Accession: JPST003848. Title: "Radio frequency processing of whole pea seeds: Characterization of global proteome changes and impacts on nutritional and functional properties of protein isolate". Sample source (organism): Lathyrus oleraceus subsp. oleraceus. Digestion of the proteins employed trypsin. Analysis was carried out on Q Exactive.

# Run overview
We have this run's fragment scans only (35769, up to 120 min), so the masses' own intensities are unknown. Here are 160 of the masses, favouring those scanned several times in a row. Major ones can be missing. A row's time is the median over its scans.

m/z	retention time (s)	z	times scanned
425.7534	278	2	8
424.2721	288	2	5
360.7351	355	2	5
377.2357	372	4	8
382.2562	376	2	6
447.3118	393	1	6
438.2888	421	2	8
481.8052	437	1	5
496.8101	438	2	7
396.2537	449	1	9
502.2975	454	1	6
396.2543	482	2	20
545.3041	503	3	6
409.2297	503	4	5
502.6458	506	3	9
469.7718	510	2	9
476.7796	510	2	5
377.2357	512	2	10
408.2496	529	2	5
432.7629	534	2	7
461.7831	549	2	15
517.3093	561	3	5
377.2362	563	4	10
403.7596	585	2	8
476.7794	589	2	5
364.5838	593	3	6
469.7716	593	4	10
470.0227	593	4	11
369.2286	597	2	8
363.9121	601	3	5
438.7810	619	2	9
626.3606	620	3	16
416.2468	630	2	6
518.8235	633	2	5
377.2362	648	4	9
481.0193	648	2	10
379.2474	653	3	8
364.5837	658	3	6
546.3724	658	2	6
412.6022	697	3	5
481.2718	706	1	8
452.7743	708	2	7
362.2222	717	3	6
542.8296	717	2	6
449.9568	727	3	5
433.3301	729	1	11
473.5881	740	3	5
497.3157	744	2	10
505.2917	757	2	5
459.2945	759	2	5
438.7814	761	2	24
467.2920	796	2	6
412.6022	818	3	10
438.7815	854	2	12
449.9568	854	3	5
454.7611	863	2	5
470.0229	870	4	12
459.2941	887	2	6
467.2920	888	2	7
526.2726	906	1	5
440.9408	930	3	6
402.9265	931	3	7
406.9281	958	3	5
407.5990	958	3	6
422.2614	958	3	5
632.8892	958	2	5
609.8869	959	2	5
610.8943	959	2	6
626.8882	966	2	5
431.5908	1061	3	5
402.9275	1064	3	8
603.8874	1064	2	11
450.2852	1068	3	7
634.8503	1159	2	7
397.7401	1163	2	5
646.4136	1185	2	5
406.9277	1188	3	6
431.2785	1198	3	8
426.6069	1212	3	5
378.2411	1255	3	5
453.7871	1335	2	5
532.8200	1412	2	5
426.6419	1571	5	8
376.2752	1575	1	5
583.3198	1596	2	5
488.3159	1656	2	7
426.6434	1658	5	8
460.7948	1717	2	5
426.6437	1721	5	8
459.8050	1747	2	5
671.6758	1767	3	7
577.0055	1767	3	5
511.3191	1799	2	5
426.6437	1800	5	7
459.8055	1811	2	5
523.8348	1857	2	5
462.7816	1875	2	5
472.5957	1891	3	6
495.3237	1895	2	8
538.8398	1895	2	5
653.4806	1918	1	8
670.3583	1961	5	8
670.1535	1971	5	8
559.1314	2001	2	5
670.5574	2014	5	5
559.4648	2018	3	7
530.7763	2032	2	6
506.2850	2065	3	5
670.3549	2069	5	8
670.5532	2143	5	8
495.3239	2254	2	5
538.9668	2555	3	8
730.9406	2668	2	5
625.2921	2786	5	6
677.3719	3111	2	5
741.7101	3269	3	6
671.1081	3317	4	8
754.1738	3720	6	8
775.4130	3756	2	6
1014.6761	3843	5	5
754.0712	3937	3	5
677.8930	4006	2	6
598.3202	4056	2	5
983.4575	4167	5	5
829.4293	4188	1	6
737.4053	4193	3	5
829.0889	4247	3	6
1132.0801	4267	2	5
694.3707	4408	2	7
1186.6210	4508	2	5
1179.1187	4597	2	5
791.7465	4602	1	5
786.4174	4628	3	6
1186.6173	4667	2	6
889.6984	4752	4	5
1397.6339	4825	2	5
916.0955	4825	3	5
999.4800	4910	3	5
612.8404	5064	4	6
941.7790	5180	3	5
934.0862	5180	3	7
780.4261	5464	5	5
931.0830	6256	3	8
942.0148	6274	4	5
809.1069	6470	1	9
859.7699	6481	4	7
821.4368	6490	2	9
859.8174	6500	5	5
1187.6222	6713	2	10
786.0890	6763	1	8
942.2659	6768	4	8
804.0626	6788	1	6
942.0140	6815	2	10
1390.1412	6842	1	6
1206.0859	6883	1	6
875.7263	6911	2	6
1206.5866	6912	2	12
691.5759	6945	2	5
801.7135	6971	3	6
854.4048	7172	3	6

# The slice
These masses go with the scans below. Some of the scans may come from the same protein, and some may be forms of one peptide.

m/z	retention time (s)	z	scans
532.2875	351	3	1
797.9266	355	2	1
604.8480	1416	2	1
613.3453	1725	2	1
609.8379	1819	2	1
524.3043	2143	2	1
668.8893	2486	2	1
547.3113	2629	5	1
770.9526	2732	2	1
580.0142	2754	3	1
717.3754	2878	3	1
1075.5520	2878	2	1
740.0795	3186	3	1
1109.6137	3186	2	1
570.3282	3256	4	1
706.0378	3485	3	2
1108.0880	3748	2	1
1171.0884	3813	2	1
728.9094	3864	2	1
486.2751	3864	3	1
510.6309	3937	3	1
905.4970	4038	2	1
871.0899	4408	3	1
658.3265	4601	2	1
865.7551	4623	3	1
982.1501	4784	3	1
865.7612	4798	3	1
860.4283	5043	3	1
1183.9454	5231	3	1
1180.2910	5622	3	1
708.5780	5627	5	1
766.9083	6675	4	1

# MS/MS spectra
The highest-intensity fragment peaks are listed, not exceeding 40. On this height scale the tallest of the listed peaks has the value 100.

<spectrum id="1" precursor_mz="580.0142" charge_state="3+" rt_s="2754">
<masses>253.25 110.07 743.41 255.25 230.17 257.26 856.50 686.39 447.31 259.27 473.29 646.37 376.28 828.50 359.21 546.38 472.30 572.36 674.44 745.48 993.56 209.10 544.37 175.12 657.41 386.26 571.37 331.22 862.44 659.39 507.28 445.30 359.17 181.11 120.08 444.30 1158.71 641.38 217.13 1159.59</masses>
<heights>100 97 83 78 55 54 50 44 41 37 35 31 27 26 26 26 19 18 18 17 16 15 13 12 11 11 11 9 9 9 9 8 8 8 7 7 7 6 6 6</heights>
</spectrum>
Marked peaks: 110.07 = immonium H | 181.11 = internal-HA-CO | 209.10 = internal-HA | 230.17 = cleaved tag | 331.22 = a1+ | 359.21 = b1+ | 376.28 = y1+ | 444.30 = a2+ | 447.31 = y2+ | 472.30 = b2+ | 546.38 = y3+ | 571.37 = b3+ | 646.37 = b10++ | 657.41 = y4-NH3+ | 674.44 = y4+ | 686.39 = b4+ | 743.41 = b5+ | 745.48 = y5+ | 828.50 = a6+ | 856.50 = b6+ | 993.56 = b7+
Leading candidate: [+229.1629]-EIVDGIHAQVAK[+229.1629]
Certainty: 0.99

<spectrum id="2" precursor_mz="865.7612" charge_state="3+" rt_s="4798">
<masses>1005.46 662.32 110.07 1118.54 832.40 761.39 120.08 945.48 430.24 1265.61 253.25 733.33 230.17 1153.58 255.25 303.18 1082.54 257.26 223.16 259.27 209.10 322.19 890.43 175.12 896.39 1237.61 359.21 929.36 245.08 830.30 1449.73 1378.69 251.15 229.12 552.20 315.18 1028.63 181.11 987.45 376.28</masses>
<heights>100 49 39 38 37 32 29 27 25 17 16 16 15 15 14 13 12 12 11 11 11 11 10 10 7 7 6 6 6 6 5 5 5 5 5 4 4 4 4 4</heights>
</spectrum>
Marked peaks: 110.07 = immonium H | 120.08 = immonium F | 175.12 = y1+ | 181.11 = internal-AH-CO | 209.10 = internal-AH | 223.16 = internal-HI-CO | 230.17 = cleaved tag | 245.08 = internal-ED | 251.15 = internal-HI | 322.19 = internal-IAH | 359.21 = b1+ | 662.32 = b4+ | 733.33 = y7-CH4SO+ | 761.39 = b5+ | 832.40 = y8-CH4SO+ | 890.43 = b6+ | 896.39 = y8+ | 945.48 = y9-CH4SO+ | 987.45 = b7-H2O+ | 1005.46 = b7+ | 1082.54 = y10-CH4SO+ | 1118.54 = b8+ | 1153.58 = y11-CH4SO+ | 1237.61 = a9+ | 1265.61 = b9+ | 1378.69 = b10+ | 1449.73 = b11+
Leading candidate: [+229.1629]-ESTDVEDLFIAHIVGM[+15.9949]DTMAR
Certainty: 0.60
Runners-up: [+229.1629]-ESTDVEDLFIAHIVGMDTM[+15.9949]AR (0.35)
Too few site-determining ions to place the modification firmly.

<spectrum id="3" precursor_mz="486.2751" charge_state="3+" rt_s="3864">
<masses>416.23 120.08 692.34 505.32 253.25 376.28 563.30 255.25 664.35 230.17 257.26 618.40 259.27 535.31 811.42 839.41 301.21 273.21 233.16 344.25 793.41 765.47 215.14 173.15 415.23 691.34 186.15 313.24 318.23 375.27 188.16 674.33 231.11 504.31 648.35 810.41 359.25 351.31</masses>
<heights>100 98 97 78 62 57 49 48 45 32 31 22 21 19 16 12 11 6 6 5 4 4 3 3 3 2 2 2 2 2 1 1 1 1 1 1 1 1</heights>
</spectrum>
Marked peaks: 120.08 = immonium F | 230.17 = cleaved tag | 273.21 = a1+ | 301.21 = b1+ | 359.25 = y1-NH3+ | 376.28 = y1+ | 416.23 = b2+ | 505.32 = y2+ | 535.31 = a3+ | 563.30 = b3+ | 618.40 = y3+ | 664.35 = a4+ | 674.33 = b4-H2O+ | 692.34 = b4+ | 765.47 = y4+ | 811.42 = a5+ | 839.41 = b5+
Leading candidate: [+229.1629]-ADFEFLEK[+229.1629]
Certainty: 0.99

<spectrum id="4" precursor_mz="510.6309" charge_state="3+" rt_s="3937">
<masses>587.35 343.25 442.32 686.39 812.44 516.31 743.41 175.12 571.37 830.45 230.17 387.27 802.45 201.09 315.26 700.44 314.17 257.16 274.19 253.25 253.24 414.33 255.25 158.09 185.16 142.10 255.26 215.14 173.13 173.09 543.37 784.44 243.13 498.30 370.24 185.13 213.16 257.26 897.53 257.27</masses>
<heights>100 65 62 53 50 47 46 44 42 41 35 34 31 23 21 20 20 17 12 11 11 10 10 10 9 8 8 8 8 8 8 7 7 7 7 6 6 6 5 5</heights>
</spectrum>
Marked peaks: 158.09 = y1-NH3+ | 173.09 = internal-AE-CO | 175.12 = y1+ | 185.13 = internal-LA | 185.16 = internal-LV-CO | 201.09 = internal-AE | 213.16 = internal-LV | 215.14 = internal-EL-CO | 230.17 = cleaved tag | 243.13 = internal-EL | 257.16 = y2-NH3+ | 274.19 = y2+ | 314.17 = internal-LAE | 315.26 = a1+ | 343.25 = b1+ | 370.24 = y3-NH3+ | 387.27 = y3+ | 414.33 = a2+ | 442.32 = b2+ | 498.30 = y4-H2O+ | 516.31 = y4+ | 543.37 = a3+ | 571.37 = b3+ | 587.35 = y5+ | 686.39 = b4+ | 700.44 = y6+ | 743.41 = b5+ | 802.45 = a6+ | 812.44 = b6-H2O+ | 830.45 = b6+
Leading candidate: [+229.1629]-LVEDGSLAELVR
Certainty: 0.99

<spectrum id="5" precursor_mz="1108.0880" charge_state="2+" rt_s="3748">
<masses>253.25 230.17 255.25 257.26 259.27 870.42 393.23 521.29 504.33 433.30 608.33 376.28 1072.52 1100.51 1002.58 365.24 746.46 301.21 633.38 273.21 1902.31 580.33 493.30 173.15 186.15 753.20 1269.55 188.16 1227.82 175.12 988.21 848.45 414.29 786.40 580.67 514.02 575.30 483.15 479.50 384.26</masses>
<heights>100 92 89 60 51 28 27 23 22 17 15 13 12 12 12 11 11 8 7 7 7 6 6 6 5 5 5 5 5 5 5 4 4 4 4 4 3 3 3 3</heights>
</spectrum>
Marked peaks: 230.17 = cleaved tag | 365.24 = a1+ | 376.28 = y1+ | 393.23 = b1+ | 433.30 = y2+ | 493.30 = a2+ | 504.33 = y3+ | 521.29 = b2+ | 580.33 = a3+ | 608.33 = b3+ | 633.38 = y4+ | 746.46 = y5+ | 870.42 = b5+ | 1002.58 = y8+ | 1072.52 = a7+ | 1100.51 = b7+
Leading candidate: [+229.1629]-YQSFDTEIGAQIEAGK[+229.1629]
Certainty: 0.99

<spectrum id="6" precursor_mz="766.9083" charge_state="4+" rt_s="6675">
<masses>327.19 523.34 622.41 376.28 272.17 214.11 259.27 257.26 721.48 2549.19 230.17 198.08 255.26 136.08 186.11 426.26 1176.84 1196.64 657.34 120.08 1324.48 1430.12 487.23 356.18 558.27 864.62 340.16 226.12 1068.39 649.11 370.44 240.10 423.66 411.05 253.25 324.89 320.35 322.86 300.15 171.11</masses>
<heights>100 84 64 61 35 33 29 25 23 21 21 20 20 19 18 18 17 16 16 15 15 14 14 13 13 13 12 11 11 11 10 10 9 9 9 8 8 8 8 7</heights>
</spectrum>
Marked peaks: nothing assigned
Leading candidate: no reliable match

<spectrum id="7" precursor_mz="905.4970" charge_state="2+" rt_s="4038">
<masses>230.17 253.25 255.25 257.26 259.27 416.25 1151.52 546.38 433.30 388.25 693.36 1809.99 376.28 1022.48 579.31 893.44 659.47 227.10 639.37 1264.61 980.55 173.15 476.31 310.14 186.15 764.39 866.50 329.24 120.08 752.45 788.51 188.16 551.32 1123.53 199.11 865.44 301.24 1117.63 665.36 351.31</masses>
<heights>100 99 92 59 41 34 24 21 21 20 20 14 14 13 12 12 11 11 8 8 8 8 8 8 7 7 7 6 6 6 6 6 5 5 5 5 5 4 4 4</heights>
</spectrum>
Marked peaks: 230.17 = cleaved tag | 376.28 = y1+ | 388.25 = a1+ | 416.25 = b1+ | 433.30 = y2+ | 546.38 = y3+ | 551.32 = a2+ | 579.31 = b2+ | 659.47 = y4+ | 665.36 = a3+ | 693.36 = b3+ | 764.39 = b4+ | 788.51 = y5+ | 865.44 = a5+ | 893.44 = b5+ | 1022.48 = b6+ | 1117.63 = y8+ | 1123.53 = a7+ | 1151.52 = b7+ | 1264.61 = b8+ | 1809.99 = precursor+
Leading candidate: [+229.1629]-WYNAEEEILGK[+229.1629]
Certainty: 0.99

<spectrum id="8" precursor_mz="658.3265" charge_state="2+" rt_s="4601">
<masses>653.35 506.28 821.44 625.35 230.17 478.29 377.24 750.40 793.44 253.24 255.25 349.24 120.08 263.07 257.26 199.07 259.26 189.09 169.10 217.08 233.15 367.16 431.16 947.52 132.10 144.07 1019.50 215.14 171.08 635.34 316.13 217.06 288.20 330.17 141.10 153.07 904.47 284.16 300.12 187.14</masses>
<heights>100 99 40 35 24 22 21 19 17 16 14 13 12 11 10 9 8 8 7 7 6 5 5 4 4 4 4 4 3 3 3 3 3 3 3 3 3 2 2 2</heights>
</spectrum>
Marked peaks: 120.08 = immonium F | 132.10 = y1+ | 141.10 = internal-PA-CO | 169.10 = internal-PA | 189.09 = internal-DT-CO | 199.07 = internal-DT-H2O | 215.14 = y2-H2O+ | 217.08 = internal-DT | 230.17 = cleaved tag | 233.15 = y2+ | 263.07 = internal-M[+15.9949]D | 316.13 = internal-PAM[+15.9949] | 330.17 = y3-H2O+ | 349.24 = a1+ | 377.24 = b1+ | 431.16 = internal-PAM[+15.9949]D | 478.29 = a2+ | 506.28 = b2+ | 625.35 = a3+ | 635.34 = b3-H2O+ | 653.35 = b3+ | 750.40 = b4+ | 793.44 = a5+ | 821.44 = b5+ | 904.47 = b6-CH4SO+ | 1019.50 = b7-CH4SO+
Leading candidate: [+229.1629]-FEFPAM[+15.9949]DTL
Certainty: 0.99

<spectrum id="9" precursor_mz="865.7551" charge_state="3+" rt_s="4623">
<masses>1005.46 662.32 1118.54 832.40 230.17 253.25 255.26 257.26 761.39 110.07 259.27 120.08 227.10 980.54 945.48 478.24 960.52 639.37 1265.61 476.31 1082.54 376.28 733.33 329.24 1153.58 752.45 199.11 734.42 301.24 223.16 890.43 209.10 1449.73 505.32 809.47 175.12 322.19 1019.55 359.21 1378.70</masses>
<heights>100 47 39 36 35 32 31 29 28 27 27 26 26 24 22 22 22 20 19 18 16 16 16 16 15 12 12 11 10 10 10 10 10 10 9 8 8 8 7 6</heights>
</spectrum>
Marked peaks: 110.07 = immonium H | 120.08 = immonium F | 175.12 = y1+ | 209.10 = internal-AH | 230.17 = cleaved tag | 322.19 = internal-IAH | 359.21 = b1+ | 478.24 = y4+ | 662.32 = b4+ | 733.33 = y7-CH4SO+ | 761.39 = b5+ | 832.40 = y8-CH4SO+ | 890.43 = b6+ | 945.48 = y9-CH4SO+ | 1005.46 = b7+ | 1082.54 = y10-CH4SO+ | 1118.54 = b8+ | 1153.58 = y11-CH4SO+ | 1265.61 = b9+ | 1378.70 = b10+ | 1449.73 = b11+
Leading candidate: [+229.1629]-ESTDVEDLFIAHIVGM[+15.9949]DTMAR
Certainty: 0.90

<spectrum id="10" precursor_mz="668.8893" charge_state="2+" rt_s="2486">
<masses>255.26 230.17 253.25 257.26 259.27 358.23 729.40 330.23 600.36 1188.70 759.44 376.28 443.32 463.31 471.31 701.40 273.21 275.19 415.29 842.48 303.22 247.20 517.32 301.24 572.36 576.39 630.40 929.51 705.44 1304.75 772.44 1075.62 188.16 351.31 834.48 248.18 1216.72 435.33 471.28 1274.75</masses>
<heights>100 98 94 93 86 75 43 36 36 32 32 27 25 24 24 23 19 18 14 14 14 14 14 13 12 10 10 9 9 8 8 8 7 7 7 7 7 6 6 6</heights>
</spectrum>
Marked peaks: nothing assigned
Leading candidate: no confident match

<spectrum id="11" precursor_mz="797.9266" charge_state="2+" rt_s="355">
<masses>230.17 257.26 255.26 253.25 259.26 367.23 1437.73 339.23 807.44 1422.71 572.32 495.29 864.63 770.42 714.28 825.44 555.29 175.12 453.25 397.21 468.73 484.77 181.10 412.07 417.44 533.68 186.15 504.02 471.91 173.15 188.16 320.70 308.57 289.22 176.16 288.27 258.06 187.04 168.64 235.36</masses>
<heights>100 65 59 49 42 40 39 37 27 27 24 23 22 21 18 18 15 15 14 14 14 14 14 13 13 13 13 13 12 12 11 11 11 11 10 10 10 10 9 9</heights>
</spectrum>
Marked peaks: 175.12 = y1+ | 230.17 = cleaved tag | 339.23 = a1+ | 367.23 = b1+ | 397.21 = internal-TPTP | 495.29 = b2+ | 555.29 = y6-NH3+ | 572.32 = y6+ | 770.42 = y8+ | 807.44 = b6-H2O+ | 825.44 = b6+
Leading candidate: [+229.1629]-HQSAATPTPTAGAR
Certainty: 0.90

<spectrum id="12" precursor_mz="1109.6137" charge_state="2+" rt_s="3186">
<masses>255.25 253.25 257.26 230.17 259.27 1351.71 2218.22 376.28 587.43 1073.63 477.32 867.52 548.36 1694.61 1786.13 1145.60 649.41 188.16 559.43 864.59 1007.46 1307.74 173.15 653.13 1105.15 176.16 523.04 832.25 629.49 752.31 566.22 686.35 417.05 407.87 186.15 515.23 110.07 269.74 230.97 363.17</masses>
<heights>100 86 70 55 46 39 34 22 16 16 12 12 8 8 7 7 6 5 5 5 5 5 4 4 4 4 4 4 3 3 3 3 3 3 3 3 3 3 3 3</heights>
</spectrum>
Marked peaks: 230.17 = cleaved tag | 376.28 = y1+ | 477.32 = y2+ | 548.36 = y3+ | 559.43 = a1+ | 587.43 = b1+ | 649.41 = y4+ | 867.52 = y6+ | 1073.63 = b5+ | 1145.60 = y8+ | 1351.71 = b7+ | 2218.22 = precursor+
Leading candidate: [+229.1629]-K[+229.1629]LEEDYDAFTATK[+229.1629]
Certainty: 0.99

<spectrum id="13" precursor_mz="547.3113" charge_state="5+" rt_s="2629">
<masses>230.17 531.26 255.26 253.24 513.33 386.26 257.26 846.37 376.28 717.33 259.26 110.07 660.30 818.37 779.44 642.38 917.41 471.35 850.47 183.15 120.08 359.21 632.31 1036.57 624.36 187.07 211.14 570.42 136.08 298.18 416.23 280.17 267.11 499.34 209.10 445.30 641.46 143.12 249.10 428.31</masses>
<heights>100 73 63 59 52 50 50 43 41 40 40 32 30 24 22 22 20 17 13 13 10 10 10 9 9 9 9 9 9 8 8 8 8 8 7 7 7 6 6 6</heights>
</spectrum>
Marked peaks: 110.07 = immonium H | 183.15 = internal-PL-CO | 187.07 = internal-EG | 209.10 = internal-AH | 211.14 = internal-PL | 230.17 = cleaved tag | 249.10 = internal-HE-H2O | 267.11 = internal-HE | 280.17 = internal-PLS-H2O | 298.18 = internal-PLS | 359.21 = b1+ | 376.28 = y1+ | 416.23 = b2+ | 471.35 = internal-IK[+229.1629] | 513.33 = y2+ | 531.26 = b3+ | 570.42 = internal-VIK[+229.1629] | 624.36 = y3-H2O+ | 632.31 = a4+ | 641.46 = internal-AVIK[+229.1629] | 642.38 = y3+ | 660.30 = b4+ | 717.33 = b5+ | 779.44 = y4+ | 818.37 = a6+ | 846.37 = b6+ | 850.47 = y5+ | 917.41 = b7+ | 1036.57 = y7+
Leading candidate: [+229.1629]-EGDEGEAVIK[+229.1629]PLSVAHEHK[+229.1629]
Certainty: 0.99

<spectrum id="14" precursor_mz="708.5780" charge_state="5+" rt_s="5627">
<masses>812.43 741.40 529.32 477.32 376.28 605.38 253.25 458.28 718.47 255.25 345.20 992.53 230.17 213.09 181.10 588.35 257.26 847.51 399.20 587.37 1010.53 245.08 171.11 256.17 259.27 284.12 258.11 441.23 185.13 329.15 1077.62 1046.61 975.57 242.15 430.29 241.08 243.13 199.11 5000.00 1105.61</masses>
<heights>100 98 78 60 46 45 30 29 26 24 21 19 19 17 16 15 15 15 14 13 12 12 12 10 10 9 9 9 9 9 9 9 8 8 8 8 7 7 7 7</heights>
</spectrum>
Marked peaks: 171.11 = internal-VA | 181.10 = internal-PT-H2O | 185.13 = internal-IA | 199.11 = internal-PT | 213.09 = internal-PD | 230.17 = cleaved tag | 242.15 = internal-LQ | 243.13 = internal-LE | 245.08 = internal-DE | 256.17 = internal-AAL | 258.11 = internal-QE | 284.12 = internal-APD | 329.15 = internal-AQE | 345.20 = b1+ | 376.28 = y1+ | 430.29 = a2+ | 441.23 = internal-PTLE | 458.28 = b2+ | 477.32 = y2+ | 529.32 = b3+ | 587.37 = y3-H2O+ | 588.35 = y3-NH3+ | 605.38 = y3+ | 718.47 = y4+ | 741.40 = b5+ | 812.43 = b6+ | 847.51 = y5+ | 975.57 = y6+ | 992.53 = b8-H2O+ | 1010.53 = b8+ | 1046.61 = y7+ | 1105.61 = b9-H2O+
Leading candidate: [+229.1629]-DIAPDAPTLEETNANLDEVAALAQELQTK[+229.1629]
Certainty: 0.90

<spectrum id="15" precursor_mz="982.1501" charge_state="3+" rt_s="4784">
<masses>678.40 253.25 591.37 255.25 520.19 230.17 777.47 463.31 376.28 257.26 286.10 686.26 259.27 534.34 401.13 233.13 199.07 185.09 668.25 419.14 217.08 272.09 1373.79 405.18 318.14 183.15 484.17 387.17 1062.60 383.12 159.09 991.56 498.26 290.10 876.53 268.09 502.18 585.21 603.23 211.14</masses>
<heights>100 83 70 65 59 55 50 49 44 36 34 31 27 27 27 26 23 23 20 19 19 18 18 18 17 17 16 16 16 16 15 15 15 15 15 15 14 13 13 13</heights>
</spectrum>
Marked peaks: 159.09 = immonium W | 183.15 = internal-PI-CO | 185.09 = internal-SP | 199.07 = b2-H2O+ | 211.14 = internal-PI | 217.08 = b2+ | 230.17 = cleaved tag | 272.09 = internal-SSD-H2O | 286.10 = b3-H2O+ | 290.10 = internal-SSD | 318.14 = internal-PYG | 376.28 = y1+ | 401.13 = b4-H2O+ | 405.18 = internal-PYGS | 419.14 = b4+ | 463.31 = y2+ | 498.26 = internal-PITAD | 502.18 = b5-H2O+ | 520.19 = b5+ | 534.34 = y3+ | 591.37 = y4+ | 603.23 = b6-H2O+ | 678.40 = y5+ | 777.47 = y6+ | 876.53 = y7+ | 991.56 = y8+ | 1062.60 = y9+ | 1373.79 = y12+
Leading candidate: [+42.0106]-SSSDTTTAPYGSWTSPITADVVSGASK[+229.1629]
Certainty: 0.99

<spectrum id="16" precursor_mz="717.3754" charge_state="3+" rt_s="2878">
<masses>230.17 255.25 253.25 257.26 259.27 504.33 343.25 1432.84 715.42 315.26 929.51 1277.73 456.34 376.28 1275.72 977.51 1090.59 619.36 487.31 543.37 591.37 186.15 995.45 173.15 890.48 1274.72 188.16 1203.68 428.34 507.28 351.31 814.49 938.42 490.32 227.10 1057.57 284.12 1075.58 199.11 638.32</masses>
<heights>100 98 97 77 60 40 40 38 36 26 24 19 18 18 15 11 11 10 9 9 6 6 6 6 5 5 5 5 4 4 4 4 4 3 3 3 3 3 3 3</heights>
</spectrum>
Marked peaks: 230.17 = cleaved tag | 376.28 = y1+ | 490.32 = y2+ | 507.28 = b2+ | 591.37 = y3+ | 638.32 = b3+ | 938.42 = b6+ | 995.45 = b7+
Leading candidate: [+229.1629]-YNMENGGPAPEGITNK[+229.1629]
Certainty: 0.90
Probable second peptide in the scan: [+229.1629]-LLSGDVDQK[+229.1629] (2+, m/z 716.93): 456.34 = b2+ | 504.33 = y2+ | 543.37 = b3+ | 619.36 = y3+ | 715.42 = b5+ | 814.49 = b6+ | 890.48 = y6+ | 929.51 = b7+ | 977.51 = y7+ | 1057.57 = b8+ | 1090.59 = y8+

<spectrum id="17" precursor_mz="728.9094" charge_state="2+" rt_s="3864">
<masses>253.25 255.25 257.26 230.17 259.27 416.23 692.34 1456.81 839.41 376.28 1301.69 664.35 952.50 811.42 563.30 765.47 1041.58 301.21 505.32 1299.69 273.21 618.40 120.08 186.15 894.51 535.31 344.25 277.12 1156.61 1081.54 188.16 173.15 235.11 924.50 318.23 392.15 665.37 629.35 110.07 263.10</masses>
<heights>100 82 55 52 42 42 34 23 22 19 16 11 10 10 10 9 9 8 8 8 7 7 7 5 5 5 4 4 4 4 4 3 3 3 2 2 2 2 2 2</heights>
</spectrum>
The same neutral mass as scan 3, in a different charge state and at about the same time. Recurring here: that scan's b2+, b3+, b4+, b5+, y1+, y2+, y3+ and y4+.
Marked peaks: 120.08 = immonium F | 230.17 = cleaved tag | 273.21 = a1+ | 301.21 = b1+ | 376.28 = y1+ | 392.15 = internal-DFE | 416.23 = b2+ | 505.32 = y2+ | 535.31 = a3+ | 563.30 = b3+ | 618.40 = y3+ | 664.35 = a4+ | 692.34 = b4+ | 765.47 = y4+ | 811.42 = a5+ | 839.41 = b5+ | 894.51 = y5+ | 924.50 = a6+ | 952.50 = b6+ | 1041.58 = y6+ | 1081.54 = b7+ | 1156.61 = y7+ | 1456.81 = precursor+
Leading candidate: [+229.1629]-ADFEFLEK[+229.1629]
Certainty: 0.99

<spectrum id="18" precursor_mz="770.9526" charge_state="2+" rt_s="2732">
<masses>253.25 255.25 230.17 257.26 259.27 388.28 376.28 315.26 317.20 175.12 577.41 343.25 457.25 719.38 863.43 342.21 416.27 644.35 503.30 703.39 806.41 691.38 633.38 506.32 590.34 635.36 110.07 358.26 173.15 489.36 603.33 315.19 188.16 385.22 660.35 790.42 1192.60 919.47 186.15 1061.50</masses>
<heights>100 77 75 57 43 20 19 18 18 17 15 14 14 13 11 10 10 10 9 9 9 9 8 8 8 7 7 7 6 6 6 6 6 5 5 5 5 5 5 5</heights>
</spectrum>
Marked peaks: 230.17 = cleaved tag | 315.26 = a1+ | 343.25 = b1+ | 358.26 = y1-H2O+ | 376.28 = y1+ | 489.36 = y2+ | 506.32 = b2+ | 635.36 = b3+
Leading candidate: [+229.1629]-IYENTTTIK[+229.1629]
Certainty: 0.90

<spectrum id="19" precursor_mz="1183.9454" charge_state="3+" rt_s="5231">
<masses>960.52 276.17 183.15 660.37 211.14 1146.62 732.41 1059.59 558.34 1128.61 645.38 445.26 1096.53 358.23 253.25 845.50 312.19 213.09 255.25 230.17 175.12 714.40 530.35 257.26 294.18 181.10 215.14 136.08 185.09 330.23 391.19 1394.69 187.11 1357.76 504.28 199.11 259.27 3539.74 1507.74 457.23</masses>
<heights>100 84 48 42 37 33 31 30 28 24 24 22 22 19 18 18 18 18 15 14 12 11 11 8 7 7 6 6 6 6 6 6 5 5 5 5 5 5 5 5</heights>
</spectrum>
Marked peaks: 136.08 = immonium Y | 175.12 = y1+ | 181.10 = internal-TP-H2O | 183.15 = internal-PI-CO | 185.09 = internal-SP | 187.11 = internal-VS | 199.11 = internal-TP | 211.14 = internal-PI | 213.09 = internal-PD | 215.14 = internal-LT | 230.17 = cleaved tag | 276.17 = y2+ | 294.18 = internal-PLT-H2O | 312.19 = internal-PLT | 330.23 = a1+ | 358.23 = b1+ | 391.19 = y3+ | 445.26 = b2+ | 504.28 = y4+ | 530.35 = a3+ | 558.34 = b3+ | 645.38 = b4+ | 660.37 = y6+ | 714.40 = b5-H2O+ | 732.41 = b5+ | 845.50 = b6+ | 960.52 = b7+ | 1059.59 = b8+ | 1096.53 = y10+ | 1128.61 = b9-H2O+ | 1146.62 = b9+ | 1507.74 = y15+
Leading candidate: [+229.1629]-QSISSLDVSPIPLTPDYGGPTVSYADGVLDTR
Certainty: 0.99

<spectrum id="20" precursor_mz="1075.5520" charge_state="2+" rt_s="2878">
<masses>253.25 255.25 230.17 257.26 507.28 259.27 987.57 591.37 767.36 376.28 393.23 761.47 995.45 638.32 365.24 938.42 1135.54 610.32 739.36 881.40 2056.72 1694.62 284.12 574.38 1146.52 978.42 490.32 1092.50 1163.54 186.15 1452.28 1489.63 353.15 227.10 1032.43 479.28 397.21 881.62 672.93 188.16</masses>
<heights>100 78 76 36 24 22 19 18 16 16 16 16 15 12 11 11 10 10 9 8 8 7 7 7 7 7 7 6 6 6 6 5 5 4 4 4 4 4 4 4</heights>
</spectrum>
Same neutral mass as scan 16, in a different charge state and at about the same time. The peaks in common include that scan's b2+, b3+, b6+, b7+, y1+, y2+ and y3+.
Marked peaks: 230.17 = cleaved tag | 284.12 = internal-PEG | 365.24 = a1+ | 376.28 = y1+ | 393.23 = b1+ | 397.21 = internal-PEGI | 479.28 = a2+ | 490.32 = y2+ | 507.28 = b2+ | 591.37 = y3+ | 610.32 = a3+ | 638.32 = b3+ | 739.36 = a4+ | 761.47 = y5+ | 767.36 = b4+ | 881.40 = b5+ | 938.42 = b6+ | 978.42 = b7-NH3+ | 987.57 = y7+ | 995.45 = b7+ | 1092.50 = b8+ | 1135.54 = a9+ | 1146.52 = b9-NH3+ | 1163.54 = b9+
Leading candidate: [+229.1629]-YNMENGGPAPEGITNK[+229.1629]
Certainty: 0.99

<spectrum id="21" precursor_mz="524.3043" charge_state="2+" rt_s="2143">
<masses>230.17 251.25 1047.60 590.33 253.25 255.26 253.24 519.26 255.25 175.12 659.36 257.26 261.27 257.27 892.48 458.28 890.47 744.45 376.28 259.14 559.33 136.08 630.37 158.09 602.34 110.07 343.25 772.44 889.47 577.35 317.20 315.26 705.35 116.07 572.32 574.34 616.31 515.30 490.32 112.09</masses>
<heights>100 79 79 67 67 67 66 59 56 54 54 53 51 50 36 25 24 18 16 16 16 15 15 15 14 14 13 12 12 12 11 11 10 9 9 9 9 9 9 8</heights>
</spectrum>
Marked peaks: 112.09 = immonium R-NH3 | 158.09 = y1-NH3+ | 175.12 = y1+ | 230.17 = cleaved tag | 259.14 = y2-NH3+ | 315.26 = a1+ | 343.25 = b1+ | 458.28 = b2+ | 515.30 = b3+ | 572.32 = y6-H2O+ | 574.34 = a4+ | 590.33 = y6+ | 602.34 = b4+ | 659.36 = b5+ | 705.35 = y7+ | 744.45 = a6+ | 772.44 = b6+ | 1047.60 = precursor+
Leading candidate: [+229.1629]-LDGSGLTR
Certainty: 0.98

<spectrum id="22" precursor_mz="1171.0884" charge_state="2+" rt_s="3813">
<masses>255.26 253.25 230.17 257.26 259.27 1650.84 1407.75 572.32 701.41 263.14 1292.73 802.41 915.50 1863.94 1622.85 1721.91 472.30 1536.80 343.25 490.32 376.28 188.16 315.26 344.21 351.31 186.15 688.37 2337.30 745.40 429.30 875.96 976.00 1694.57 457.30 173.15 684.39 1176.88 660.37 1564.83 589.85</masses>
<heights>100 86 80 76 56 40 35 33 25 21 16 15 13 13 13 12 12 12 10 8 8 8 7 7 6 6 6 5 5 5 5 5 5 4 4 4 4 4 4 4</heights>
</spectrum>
Marked peaks: 230.17 = cleaved tag | 263.14 = y2+ | 344.21 = b2+ | 429.30 = a3+ | 457.30 = b3+ | 572.32 = b4+ | 976.00 = b14++ | 1292.73 = b8+ | 1407.75 = b9+ | 1536.80 = b10+ | 1622.85 = a11+ | 1650.84 = b11+ | 1863.94 = b13+
Leading candidate: [+229.1629]-GGLDFTK[+229.1629]DDENVNSQPF
Certainty: 0.99

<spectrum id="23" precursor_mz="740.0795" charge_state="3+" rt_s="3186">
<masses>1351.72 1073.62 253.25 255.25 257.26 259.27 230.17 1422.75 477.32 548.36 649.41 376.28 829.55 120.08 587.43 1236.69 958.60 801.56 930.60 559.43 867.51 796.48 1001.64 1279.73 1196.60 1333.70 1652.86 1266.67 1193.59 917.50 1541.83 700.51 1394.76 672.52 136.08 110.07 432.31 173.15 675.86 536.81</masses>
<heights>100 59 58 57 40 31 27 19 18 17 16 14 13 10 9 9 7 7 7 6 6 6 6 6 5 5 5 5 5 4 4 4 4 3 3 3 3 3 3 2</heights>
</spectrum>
The same neutral mass as scan 12, in a different charge state and at about the same time. The peaks in common include that scan's b1+, b5+, b7+, y1+, y2+, y3+, y4+ and y6+.
Marked peaks: 120.08 = immonium F | 136.08 = immonium Y | 230.17 = cleaved tag | 376.28 = y1+ | 477.32 = y2+ | 548.36 = y3+ | 559.43 = a1+ | 587.43 = b1+ | 649.41 = y4+ | 672.52 = a2+ | 700.51 = b2+ | 796.48 = y5+ | 801.56 = a3+ | 829.55 = b3+ | 867.51 = y6+ | 930.60 = a4+ | 958.60 = b4+ | 1073.62 = b5+ | 1236.69 = b6+ | 1333.70 = b7-H2O+ | 1351.72 = b7+ | 1394.76 = a8+ | 1422.75 = b8+ | 1652.86 = b10-H2O+
Leading candidate: [+229.1629]-K[+229.1629]LEEDYDAFTATK[+229.1629]
Certainty: 0.99

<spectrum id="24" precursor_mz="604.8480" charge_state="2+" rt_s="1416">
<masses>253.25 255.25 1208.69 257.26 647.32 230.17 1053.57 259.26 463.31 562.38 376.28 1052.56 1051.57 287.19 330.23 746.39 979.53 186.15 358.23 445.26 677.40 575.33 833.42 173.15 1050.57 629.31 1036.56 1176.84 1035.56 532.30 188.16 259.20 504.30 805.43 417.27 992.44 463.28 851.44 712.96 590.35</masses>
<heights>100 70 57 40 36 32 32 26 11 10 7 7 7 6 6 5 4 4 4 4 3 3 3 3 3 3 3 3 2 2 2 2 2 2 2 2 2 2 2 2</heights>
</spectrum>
Marked peaks: 230.17 = cleaved tag | 259.20 = a1+ | 287.19 = b1+ | 330.23 = a2+ | 358.23 = b2+ | 376.28 = y1+ | 417.27 = a3+ | 445.26 = b3+ | 463.31 = y2+ | 504.30 = a4+ | 532.30 = b4+ | 562.38 = y3+ | 629.31 = b5-H2O+ | 647.32 = b5+ | 677.40 = y4+ | 746.39 = b6+ | 805.43 = a7+ | 833.42 = b7+ | 1208.69 = precursor+
Leading candidate: [+229.1629]-GASSDVSK[+229.1629]
Certainty: 0.99

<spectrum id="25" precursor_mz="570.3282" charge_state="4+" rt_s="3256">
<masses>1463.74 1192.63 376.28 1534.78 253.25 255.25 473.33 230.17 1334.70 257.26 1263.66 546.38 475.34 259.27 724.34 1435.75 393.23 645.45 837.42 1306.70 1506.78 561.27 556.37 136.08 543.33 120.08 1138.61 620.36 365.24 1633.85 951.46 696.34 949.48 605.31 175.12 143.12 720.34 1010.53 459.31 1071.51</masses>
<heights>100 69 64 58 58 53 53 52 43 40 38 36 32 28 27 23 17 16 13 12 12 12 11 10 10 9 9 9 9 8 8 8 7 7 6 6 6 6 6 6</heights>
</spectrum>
Marked peaks: 136.08 = immonium Y | 230.17 = cleaved tag | 365.24 = a1+ | 376.28 = y1+ | 393.23 = b1+ | 475.34 = y2+ | 546.38 = y3+ | 605.31 = b3+ | 645.45 = y4+ | 720.34 = b4+ | 1192.63 = b6+ | 1263.66 = b7+ | 1306.70 = a8+ | 1334.70 = b8+ | 1435.75 = a9+ | 1463.74 = b9+ | 1506.78 = a10+ | 1534.78 = b10+ | 1633.85 = b11+
Leading candidate: [+229.1629]-YPDDK[+229.1629]DAAEAVVAVK[+229.1629]
Certainty: 0.99

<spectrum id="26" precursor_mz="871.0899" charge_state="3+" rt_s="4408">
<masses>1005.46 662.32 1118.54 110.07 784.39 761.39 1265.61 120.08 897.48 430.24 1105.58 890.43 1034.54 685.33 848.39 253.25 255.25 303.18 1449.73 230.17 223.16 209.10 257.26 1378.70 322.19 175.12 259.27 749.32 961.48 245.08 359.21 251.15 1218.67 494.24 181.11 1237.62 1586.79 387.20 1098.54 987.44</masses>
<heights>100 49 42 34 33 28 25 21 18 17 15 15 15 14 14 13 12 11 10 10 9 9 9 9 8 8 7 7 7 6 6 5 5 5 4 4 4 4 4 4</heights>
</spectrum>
Compared with scan 9, the neutral mass is about 16.00 Da heavier. Shared peaks include that scan's b5+, b6+, b7+, b8+, b9+, b10+, b11+ and y1+. Shifted by that mass: that scan's y4+ to 494.24.
Marked peaks: 110.07 = immonium H | 120.08 = immonium F | 175.12 = y1+ | 181.11 = internal-AH-CO | 209.10 = internal-AH | 223.16 = internal-HI-CO | 230.17 = cleaved tag | 245.08 = internal-ED | 251.15 = internal-HI | 322.19 = internal-IAH | 359.21 = b1+ | 430.24 = y4-CH4SO+ | 494.24 = y4+ | 662.32 = b4+ | 749.32 = y7-CH4SO+ | 761.39 = b5+ | 848.39 = y8-CH4SO+ | 890.43 = b6+ | 961.48 = y9-CH4SO+ | 987.44 = b7-H2O+ | 1005.46 = b7+ | 1098.54 = y10-CH4SO+ | 1118.54 = b8+ | 1237.62 = a9+ | 1265.61 = b9+ | 1378.70 = b10+ | 1449.73 = b11+ | 1586.79 = b12+
Leading candidate: [+229.1629]-ESTDVEDLFIAHIVGM[+15.9949]DTM[+15.9949]AR
Certainty: 0.99

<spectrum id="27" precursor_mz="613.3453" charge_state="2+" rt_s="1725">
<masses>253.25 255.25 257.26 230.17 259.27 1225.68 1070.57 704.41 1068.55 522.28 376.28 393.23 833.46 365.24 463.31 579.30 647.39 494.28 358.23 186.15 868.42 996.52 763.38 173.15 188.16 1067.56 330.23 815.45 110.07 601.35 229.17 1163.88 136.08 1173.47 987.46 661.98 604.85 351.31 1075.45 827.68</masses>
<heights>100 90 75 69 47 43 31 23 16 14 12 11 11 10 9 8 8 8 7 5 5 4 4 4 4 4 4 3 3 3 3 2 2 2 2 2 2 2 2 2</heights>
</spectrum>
Marked peaks: 136.08 = immonium Y | 230.17 = cleaved tag | 365.24 = a1+ | 376.28 = y1+ | 393.23 = b1+ | 463.31 = y2+ | 494.28 = a2+ | 522.28 = b2+ | 579.30 = b3+ | 647.39 = y4+ | 704.41 = y5+ | 763.38 = b5+ | 815.45 = y6-H2O+ | 833.46 = y6+ | 1225.68 = precursor+
Leading candidate: [+229.1629]-YEGPSSK[+229.1629]
Certainty: 0.99

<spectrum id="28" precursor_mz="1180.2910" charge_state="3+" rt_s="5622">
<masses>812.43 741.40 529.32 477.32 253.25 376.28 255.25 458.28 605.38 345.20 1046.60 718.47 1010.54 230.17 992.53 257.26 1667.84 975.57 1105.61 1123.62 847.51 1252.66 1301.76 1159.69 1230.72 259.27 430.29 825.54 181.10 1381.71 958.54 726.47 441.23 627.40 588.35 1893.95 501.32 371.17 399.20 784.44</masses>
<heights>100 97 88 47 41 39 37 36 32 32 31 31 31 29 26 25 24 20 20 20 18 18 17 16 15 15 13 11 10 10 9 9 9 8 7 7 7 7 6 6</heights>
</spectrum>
Same neutral mass as scan 14, at another charge and at about the same time. Shared peaks include scan 14's b8+, y1+, y2+, y3+, y4+, y5+, y6+ and y7+.
Marked peaks: 230.17 = cleaved tag | 345.20 = b1+ | 376.28 = y1+ | 430.29 = a2+ | 441.23 = internal-PTLE | 458.28 = b2+ | 477.32 = y2+ | 501.32 = a3+ | 529.32 = b3+ | 588.35 = y3-NH3+ | 605.38 = y3+ | 718.47 = y4+ | 741.40 = b5+ | 784.44 = a6+ | 812.43 = b6+ | 847.51 = y5+ | 958.54 = y6-NH3+ | 975.57 = y6+ | 992.53 = b8-H2O+ | 1010.54 = b8+ | 1046.60 = y7+ | 1105.61 = b9-H2O+ | 1123.62 = b9+ | 1159.69 = y8+ | 1230.72 = y9+ | 1252.66 = b10+ | 1301.76 = y10+ | 1381.71 = b11+ | 1667.84 = b14+
Leading candidate: [+229.1629]-DIAPDAPTLEETNANLDEVAALAQELQTK[+229.1629]
Certainty: 0.99

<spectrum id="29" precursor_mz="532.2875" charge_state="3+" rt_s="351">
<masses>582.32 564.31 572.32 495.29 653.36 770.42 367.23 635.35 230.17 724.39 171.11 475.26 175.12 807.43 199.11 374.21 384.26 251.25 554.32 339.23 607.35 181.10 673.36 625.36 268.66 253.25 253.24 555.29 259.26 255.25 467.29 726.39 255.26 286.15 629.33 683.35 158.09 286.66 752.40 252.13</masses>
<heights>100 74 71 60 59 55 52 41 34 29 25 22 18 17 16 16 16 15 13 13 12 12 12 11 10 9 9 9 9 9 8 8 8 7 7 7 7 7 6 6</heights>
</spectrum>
Same neutral mass as scan 11, in a different charge state and at about the same time. Recurring here: scan 11's b1+, b2+, y1+, y6+ and y8+.
Marked peaks: 158.09 = y1-NH3+ | 171.11 = internal-TP-CO | 175.12 = y1+ | 181.10 = internal-TP-H2O | 199.11 = internal-TP | 230.17 = cleaved tag | 286.15 = y3-NH3+ | 286.66 = y6++ | 339.23 = a1+ | 367.23 = b1+ | 374.21 = y4+ | 467.29 = a2+ | 475.26 = y5+ | 495.29 = b2+ | 554.32 = a3+ | 555.29 = y6-NH3+ | 564.31 = b3-H2O+ | 572.32 = y6+ | 582.32 = b3+ | 625.36 = a4+ | 635.35 = b4-H2O+ | 653.36 = b4+ | 673.36 = y7+ | 724.39 = b5+ | 752.40 = y8-H2O+ | 770.42 = y8+ | 807.43 = b6-H2O+
Leading candidate: [+229.1629]-HQSAATPTPTAGAR
Certainty: 0.99

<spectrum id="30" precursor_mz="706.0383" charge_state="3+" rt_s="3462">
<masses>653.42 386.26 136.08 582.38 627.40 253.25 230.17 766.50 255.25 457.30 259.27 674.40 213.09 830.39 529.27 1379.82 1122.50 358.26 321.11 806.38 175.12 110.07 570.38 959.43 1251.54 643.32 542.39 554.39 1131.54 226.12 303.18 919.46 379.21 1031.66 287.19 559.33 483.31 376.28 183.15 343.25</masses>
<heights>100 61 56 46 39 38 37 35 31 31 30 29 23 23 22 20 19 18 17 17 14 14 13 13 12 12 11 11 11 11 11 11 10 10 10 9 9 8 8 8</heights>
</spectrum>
Marked peaks: 110.07 = immonium H | 136.08 = immonium Y | 175.12 = y1+ | 230.17 = cleaved tag | 287.19 = b1+ | 358.26 = a2+ | 379.21 = y3+ | 386.26 = b2+ | 483.31 = b3+ | 554.39 = a4+ | 582.38 = b4+ | 653.42 = b5+ | 766.50 = b6+ | 830.39 = y7+ | 959.43 = y8+ | 1122.50 = y9+ | 1251.54 = y10+
Leading candidate: [+229.1629]-GVPVALVEYEGEQHGFR
Certainty: 0.99

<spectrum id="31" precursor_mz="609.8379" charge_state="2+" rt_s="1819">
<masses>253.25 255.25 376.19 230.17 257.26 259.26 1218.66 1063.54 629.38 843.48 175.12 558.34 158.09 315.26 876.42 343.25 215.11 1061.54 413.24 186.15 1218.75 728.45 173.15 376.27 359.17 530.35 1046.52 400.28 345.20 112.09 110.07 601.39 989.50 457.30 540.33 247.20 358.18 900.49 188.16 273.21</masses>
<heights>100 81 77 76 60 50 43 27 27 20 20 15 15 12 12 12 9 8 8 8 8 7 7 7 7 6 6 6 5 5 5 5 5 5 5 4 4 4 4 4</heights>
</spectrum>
Marked peaks: 112.09 = immonium R-NH3 | 158.09 = y1-NH3+ | 175.12 = y1+ | 215.11 = y2-NH3+ | 230.17 = cleaved tag | 315.26 = a1+ | 343.25 = b1+ | 358.18 = y4-H2O+ | 359.17 = y4-NH3+ | 376.19 = y4+ | 400.28 = b2+ | 457.30 = b3+ | 530.35 = a4+ | 540.33 = b4-H2O+ | 558.34 = b4+ | 601.39 = a5+ | 629.38 = b5+ | 728.45 = b6+ | 843.48 = b7+ | 876.42 = y10+ | 900.49 = b8+ | 1218.66 = precursor+
Leading candidate: [+229.1629]-LGGTAVDGSGR
Certainty: 0.99

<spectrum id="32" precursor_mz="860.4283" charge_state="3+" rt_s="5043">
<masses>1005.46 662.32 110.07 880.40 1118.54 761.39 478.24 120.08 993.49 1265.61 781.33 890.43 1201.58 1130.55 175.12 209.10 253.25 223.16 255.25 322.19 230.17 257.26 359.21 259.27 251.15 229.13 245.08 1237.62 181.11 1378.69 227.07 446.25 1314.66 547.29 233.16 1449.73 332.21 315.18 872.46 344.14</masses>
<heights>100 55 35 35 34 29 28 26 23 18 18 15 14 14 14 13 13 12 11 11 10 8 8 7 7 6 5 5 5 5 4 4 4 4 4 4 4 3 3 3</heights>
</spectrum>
Compared with scan 9, the neutral mass is about 15.98 Da lighter. The peaks in common include scan 9's b6+, b7+, b8+, b9+, b10+, b11+, y1+ and y4+.
Marked peaks: 110.07 = immonium H | 120.08 = immonium F | 175.12 = y1+ | 181.11 = internal-AH-CO | 209.10 = internal-AH | 223.16 = internal-HI-CO | 227.07 = internal-ED-H2O | 229.13 = y2-NH3+ | 230.17 = cleaved tag | 245.08 = internal-ED | 251.15 = internal-HI | 322.19 = internal-IAH | 344.14 = internal-DVE | 359.21 = b1+ | 446.25 = b2+ | 478.24 = y4+ | 547.29 = b3+ | 662.32 = b4+ | 761.39 = b5+ | 781.33 = y7+ | 880.40 = y8+ | 890.43 = b6+ | 993.49 = y9+ | 1005.46 = b7+ | 1118.54 = b8+ | 1130.55 = y10+ | 1201.58 = y11+ | 1237.62 = a9+ | 1265.61 = b9+ | 1314.66 = y12+ | 1378.69 = b10+ | 1449.73 = b11+
Leading candidate: [+229.1629]-ESTDVEDLFIAHIVGMDTMAR
Certainty: 0.99

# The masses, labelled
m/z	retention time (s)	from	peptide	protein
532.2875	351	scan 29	[+229.1629]-HQSAATPTPTAGAR	Universal stress protein phos34 (A0A9D5ASI6)
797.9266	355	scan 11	[+229.1629]-HQSAATPTPTAGAR	Universal stress protein phos34 (A0A9D5ASI6)
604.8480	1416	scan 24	[+229.1629]-GASSDVSK[+229.1629]	PGM1
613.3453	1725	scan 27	[+229.1629]-YEGPSSK[+229.1629]	Xylose isomerase (A0A9D4XA28)
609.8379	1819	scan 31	[+229.1629]-LGGTAVDGSGR	Peptidase S9 prolyl oligopeptidase catalytic domain-containing protein (A0A9D4WX24)
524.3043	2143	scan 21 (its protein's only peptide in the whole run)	[+229.1629]-LDGSGLTR	DPP6 N-terminal domain-like protein (A0A9D4WS58) (rests on one peptide)
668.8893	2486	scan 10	no label	-
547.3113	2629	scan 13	[+229.1629]-EGDEGEAVIK[+229.1629]PLSVAHEHK[+229.1629]	Universal stress protein phos34 (A0A9D5ASI6)
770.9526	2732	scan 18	[+229.1629]-IYENTTTIK[+229.1629]	PGM1
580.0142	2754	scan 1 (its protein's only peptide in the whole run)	[+229.1629]-EIVDGIHAQVAK[+229.1629]	V-type proton ATPase subunit C (A0A9D5B3B4) (rests on one peptide)
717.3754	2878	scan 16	[+229.1629]-YNMENGGPAPEGITNK[+229.1629]	PGM1
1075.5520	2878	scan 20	[+229.1629]-YNMENGGPAPEGITNK[+229.1629]	PGM1
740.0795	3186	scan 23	[+229.1629]-K[+229.1629]LEEDYDAFTATK[+229.1629]	Universal stress protein phos34 (A0A9D5ASI6)
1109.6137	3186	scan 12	[+229.1629]-K[+229.1629]LEEDYDAFTATK[+229.1629]	Universal stress protein phos34 (A0A9D5ASI6)
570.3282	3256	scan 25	[+229.1629]-YPDDK[+229.1629]DAAEAVVAVK[+229.1629]	Universal stress protein phos34 (A0A9D5ASI6)
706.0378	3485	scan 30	[+229.1629]-GVPVALVEYEGEQHGFR	Peptidase S9 prolyl oligopeptidase catalytic domain-containing protein (A0A9D4WX24)
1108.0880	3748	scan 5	[+229.1629]-YQSFDTEIGAQIEAGK[+229.1629]	Xylose isomerase (A0A9D4XA28)
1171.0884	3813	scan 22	[+229.1629]-GGLDFTK[+229.1629]DDENVNSQPF	rbcL
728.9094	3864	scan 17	[+229.1629]-ADFEFLEK[+229.1629]	Xylose isomerase (A0A9D4XA28)
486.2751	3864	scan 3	[+229.1629]-ADFEFLEK[+229.1629]	Xylose isomerase (A0A9D4XA28)
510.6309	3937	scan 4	[+229.1629]-LVEDGSLAELVR	Xylose isomerase (A0A9D4XA28)
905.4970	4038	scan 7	[+229.1629]-WYNAEEEILGK[+229.1629]	Xylose isomerase (A0A9D4XA28)
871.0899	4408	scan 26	[+229.1629]-ESTDVEDLFIAHIVGM[+15.9949]DTM[+15.9949]AR	Xylose isomerase (A0A9D4XA28)
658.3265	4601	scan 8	[+229.1629]-FEFPAM[+15.9949]DTL	rbcL
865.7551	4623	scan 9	[+229.1629]-ESTDVEDLFIAHIVGM[+15.9949]DTMAR	Xylose isomerase (A0A9D4XA28)
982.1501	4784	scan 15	[+42.0106]-SSSDTTTAPYGSWTSPITADVVSGASK[+229.1629]	Peptidase S9 prolyl oligopeptidase catalytic domain-containing protein (A0A9D4WX24)
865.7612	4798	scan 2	[+229.1629]-ESTDVEDLFIAHIVGM[+15.9949]DTMAR (site uncertain)	Xylose isomerase (A0A9D4XA28)
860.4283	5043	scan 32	[+229.1629]-ESTDVEDLFIAHIVGMDTMAR	Xylose isomerase (A0A9D4XA28)
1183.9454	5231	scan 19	[+229.1629]-QSISSLDVSPIPLTPDYGGPTVSYADGVLDTR	Peptidase S9 prolyl oligopeptidase catalytic domain-containing protein (A0A9D4WX24)
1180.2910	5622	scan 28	[+229.1629]-DIAPDAPTLEETNANLDEVAALAQELQTK[+229.1629]	Xylose isomerase (A0A9D4XA28)
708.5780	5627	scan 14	[+229.1629]-DIAPDAPTLEETNANLDEVAALAQELQTK[+229.1629]	Xylose isomerase (A0A9D4XA28)
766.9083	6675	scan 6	no label	-

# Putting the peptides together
- Scans 2, 3, 4, 5, 7, 9, 14, 17, 26, 27, 28 and 32: 7 peptides of Xylose isomerase (KIW84_040385, A0A9D4XA28). These scans cover residues 56-62, 69-79, 147-175, 388-408, 416-427 and 430-453 of its 479 residues.
- Scans 8 and 22: 2 peptides of Ribulose bisphosphate carboxylase large chain (rbcL, P04717). These scans cover residues 195-211 and 467-475 of its 475 residues.
- Scans 11, 12, 13, 23, 25 and 29: 4 peptides of Universal stress protein phos34 (KIW84_044052, A0A9D5ASI6). These scans cover residues 29-42, 124-136 and 215-248 of its 329 residues.
- Scans 15, 19, 30 and 31: 4 peptides of Peptidase S9 prolyl oligopeptidase catalytic domain-containing protein (KIW84_054972, A0A9D4WX24). These scans cover residues 72-98, 100-110, 179-210 and 689-705 of its 743 residues.
- Scans 16, 18, 20 and 24: 3 peptides of Phosphoglucomutase, cytoplasmic (PGM1, Q9SM60). These scans cover residues 138-162 and 480-487 of its 582 residues.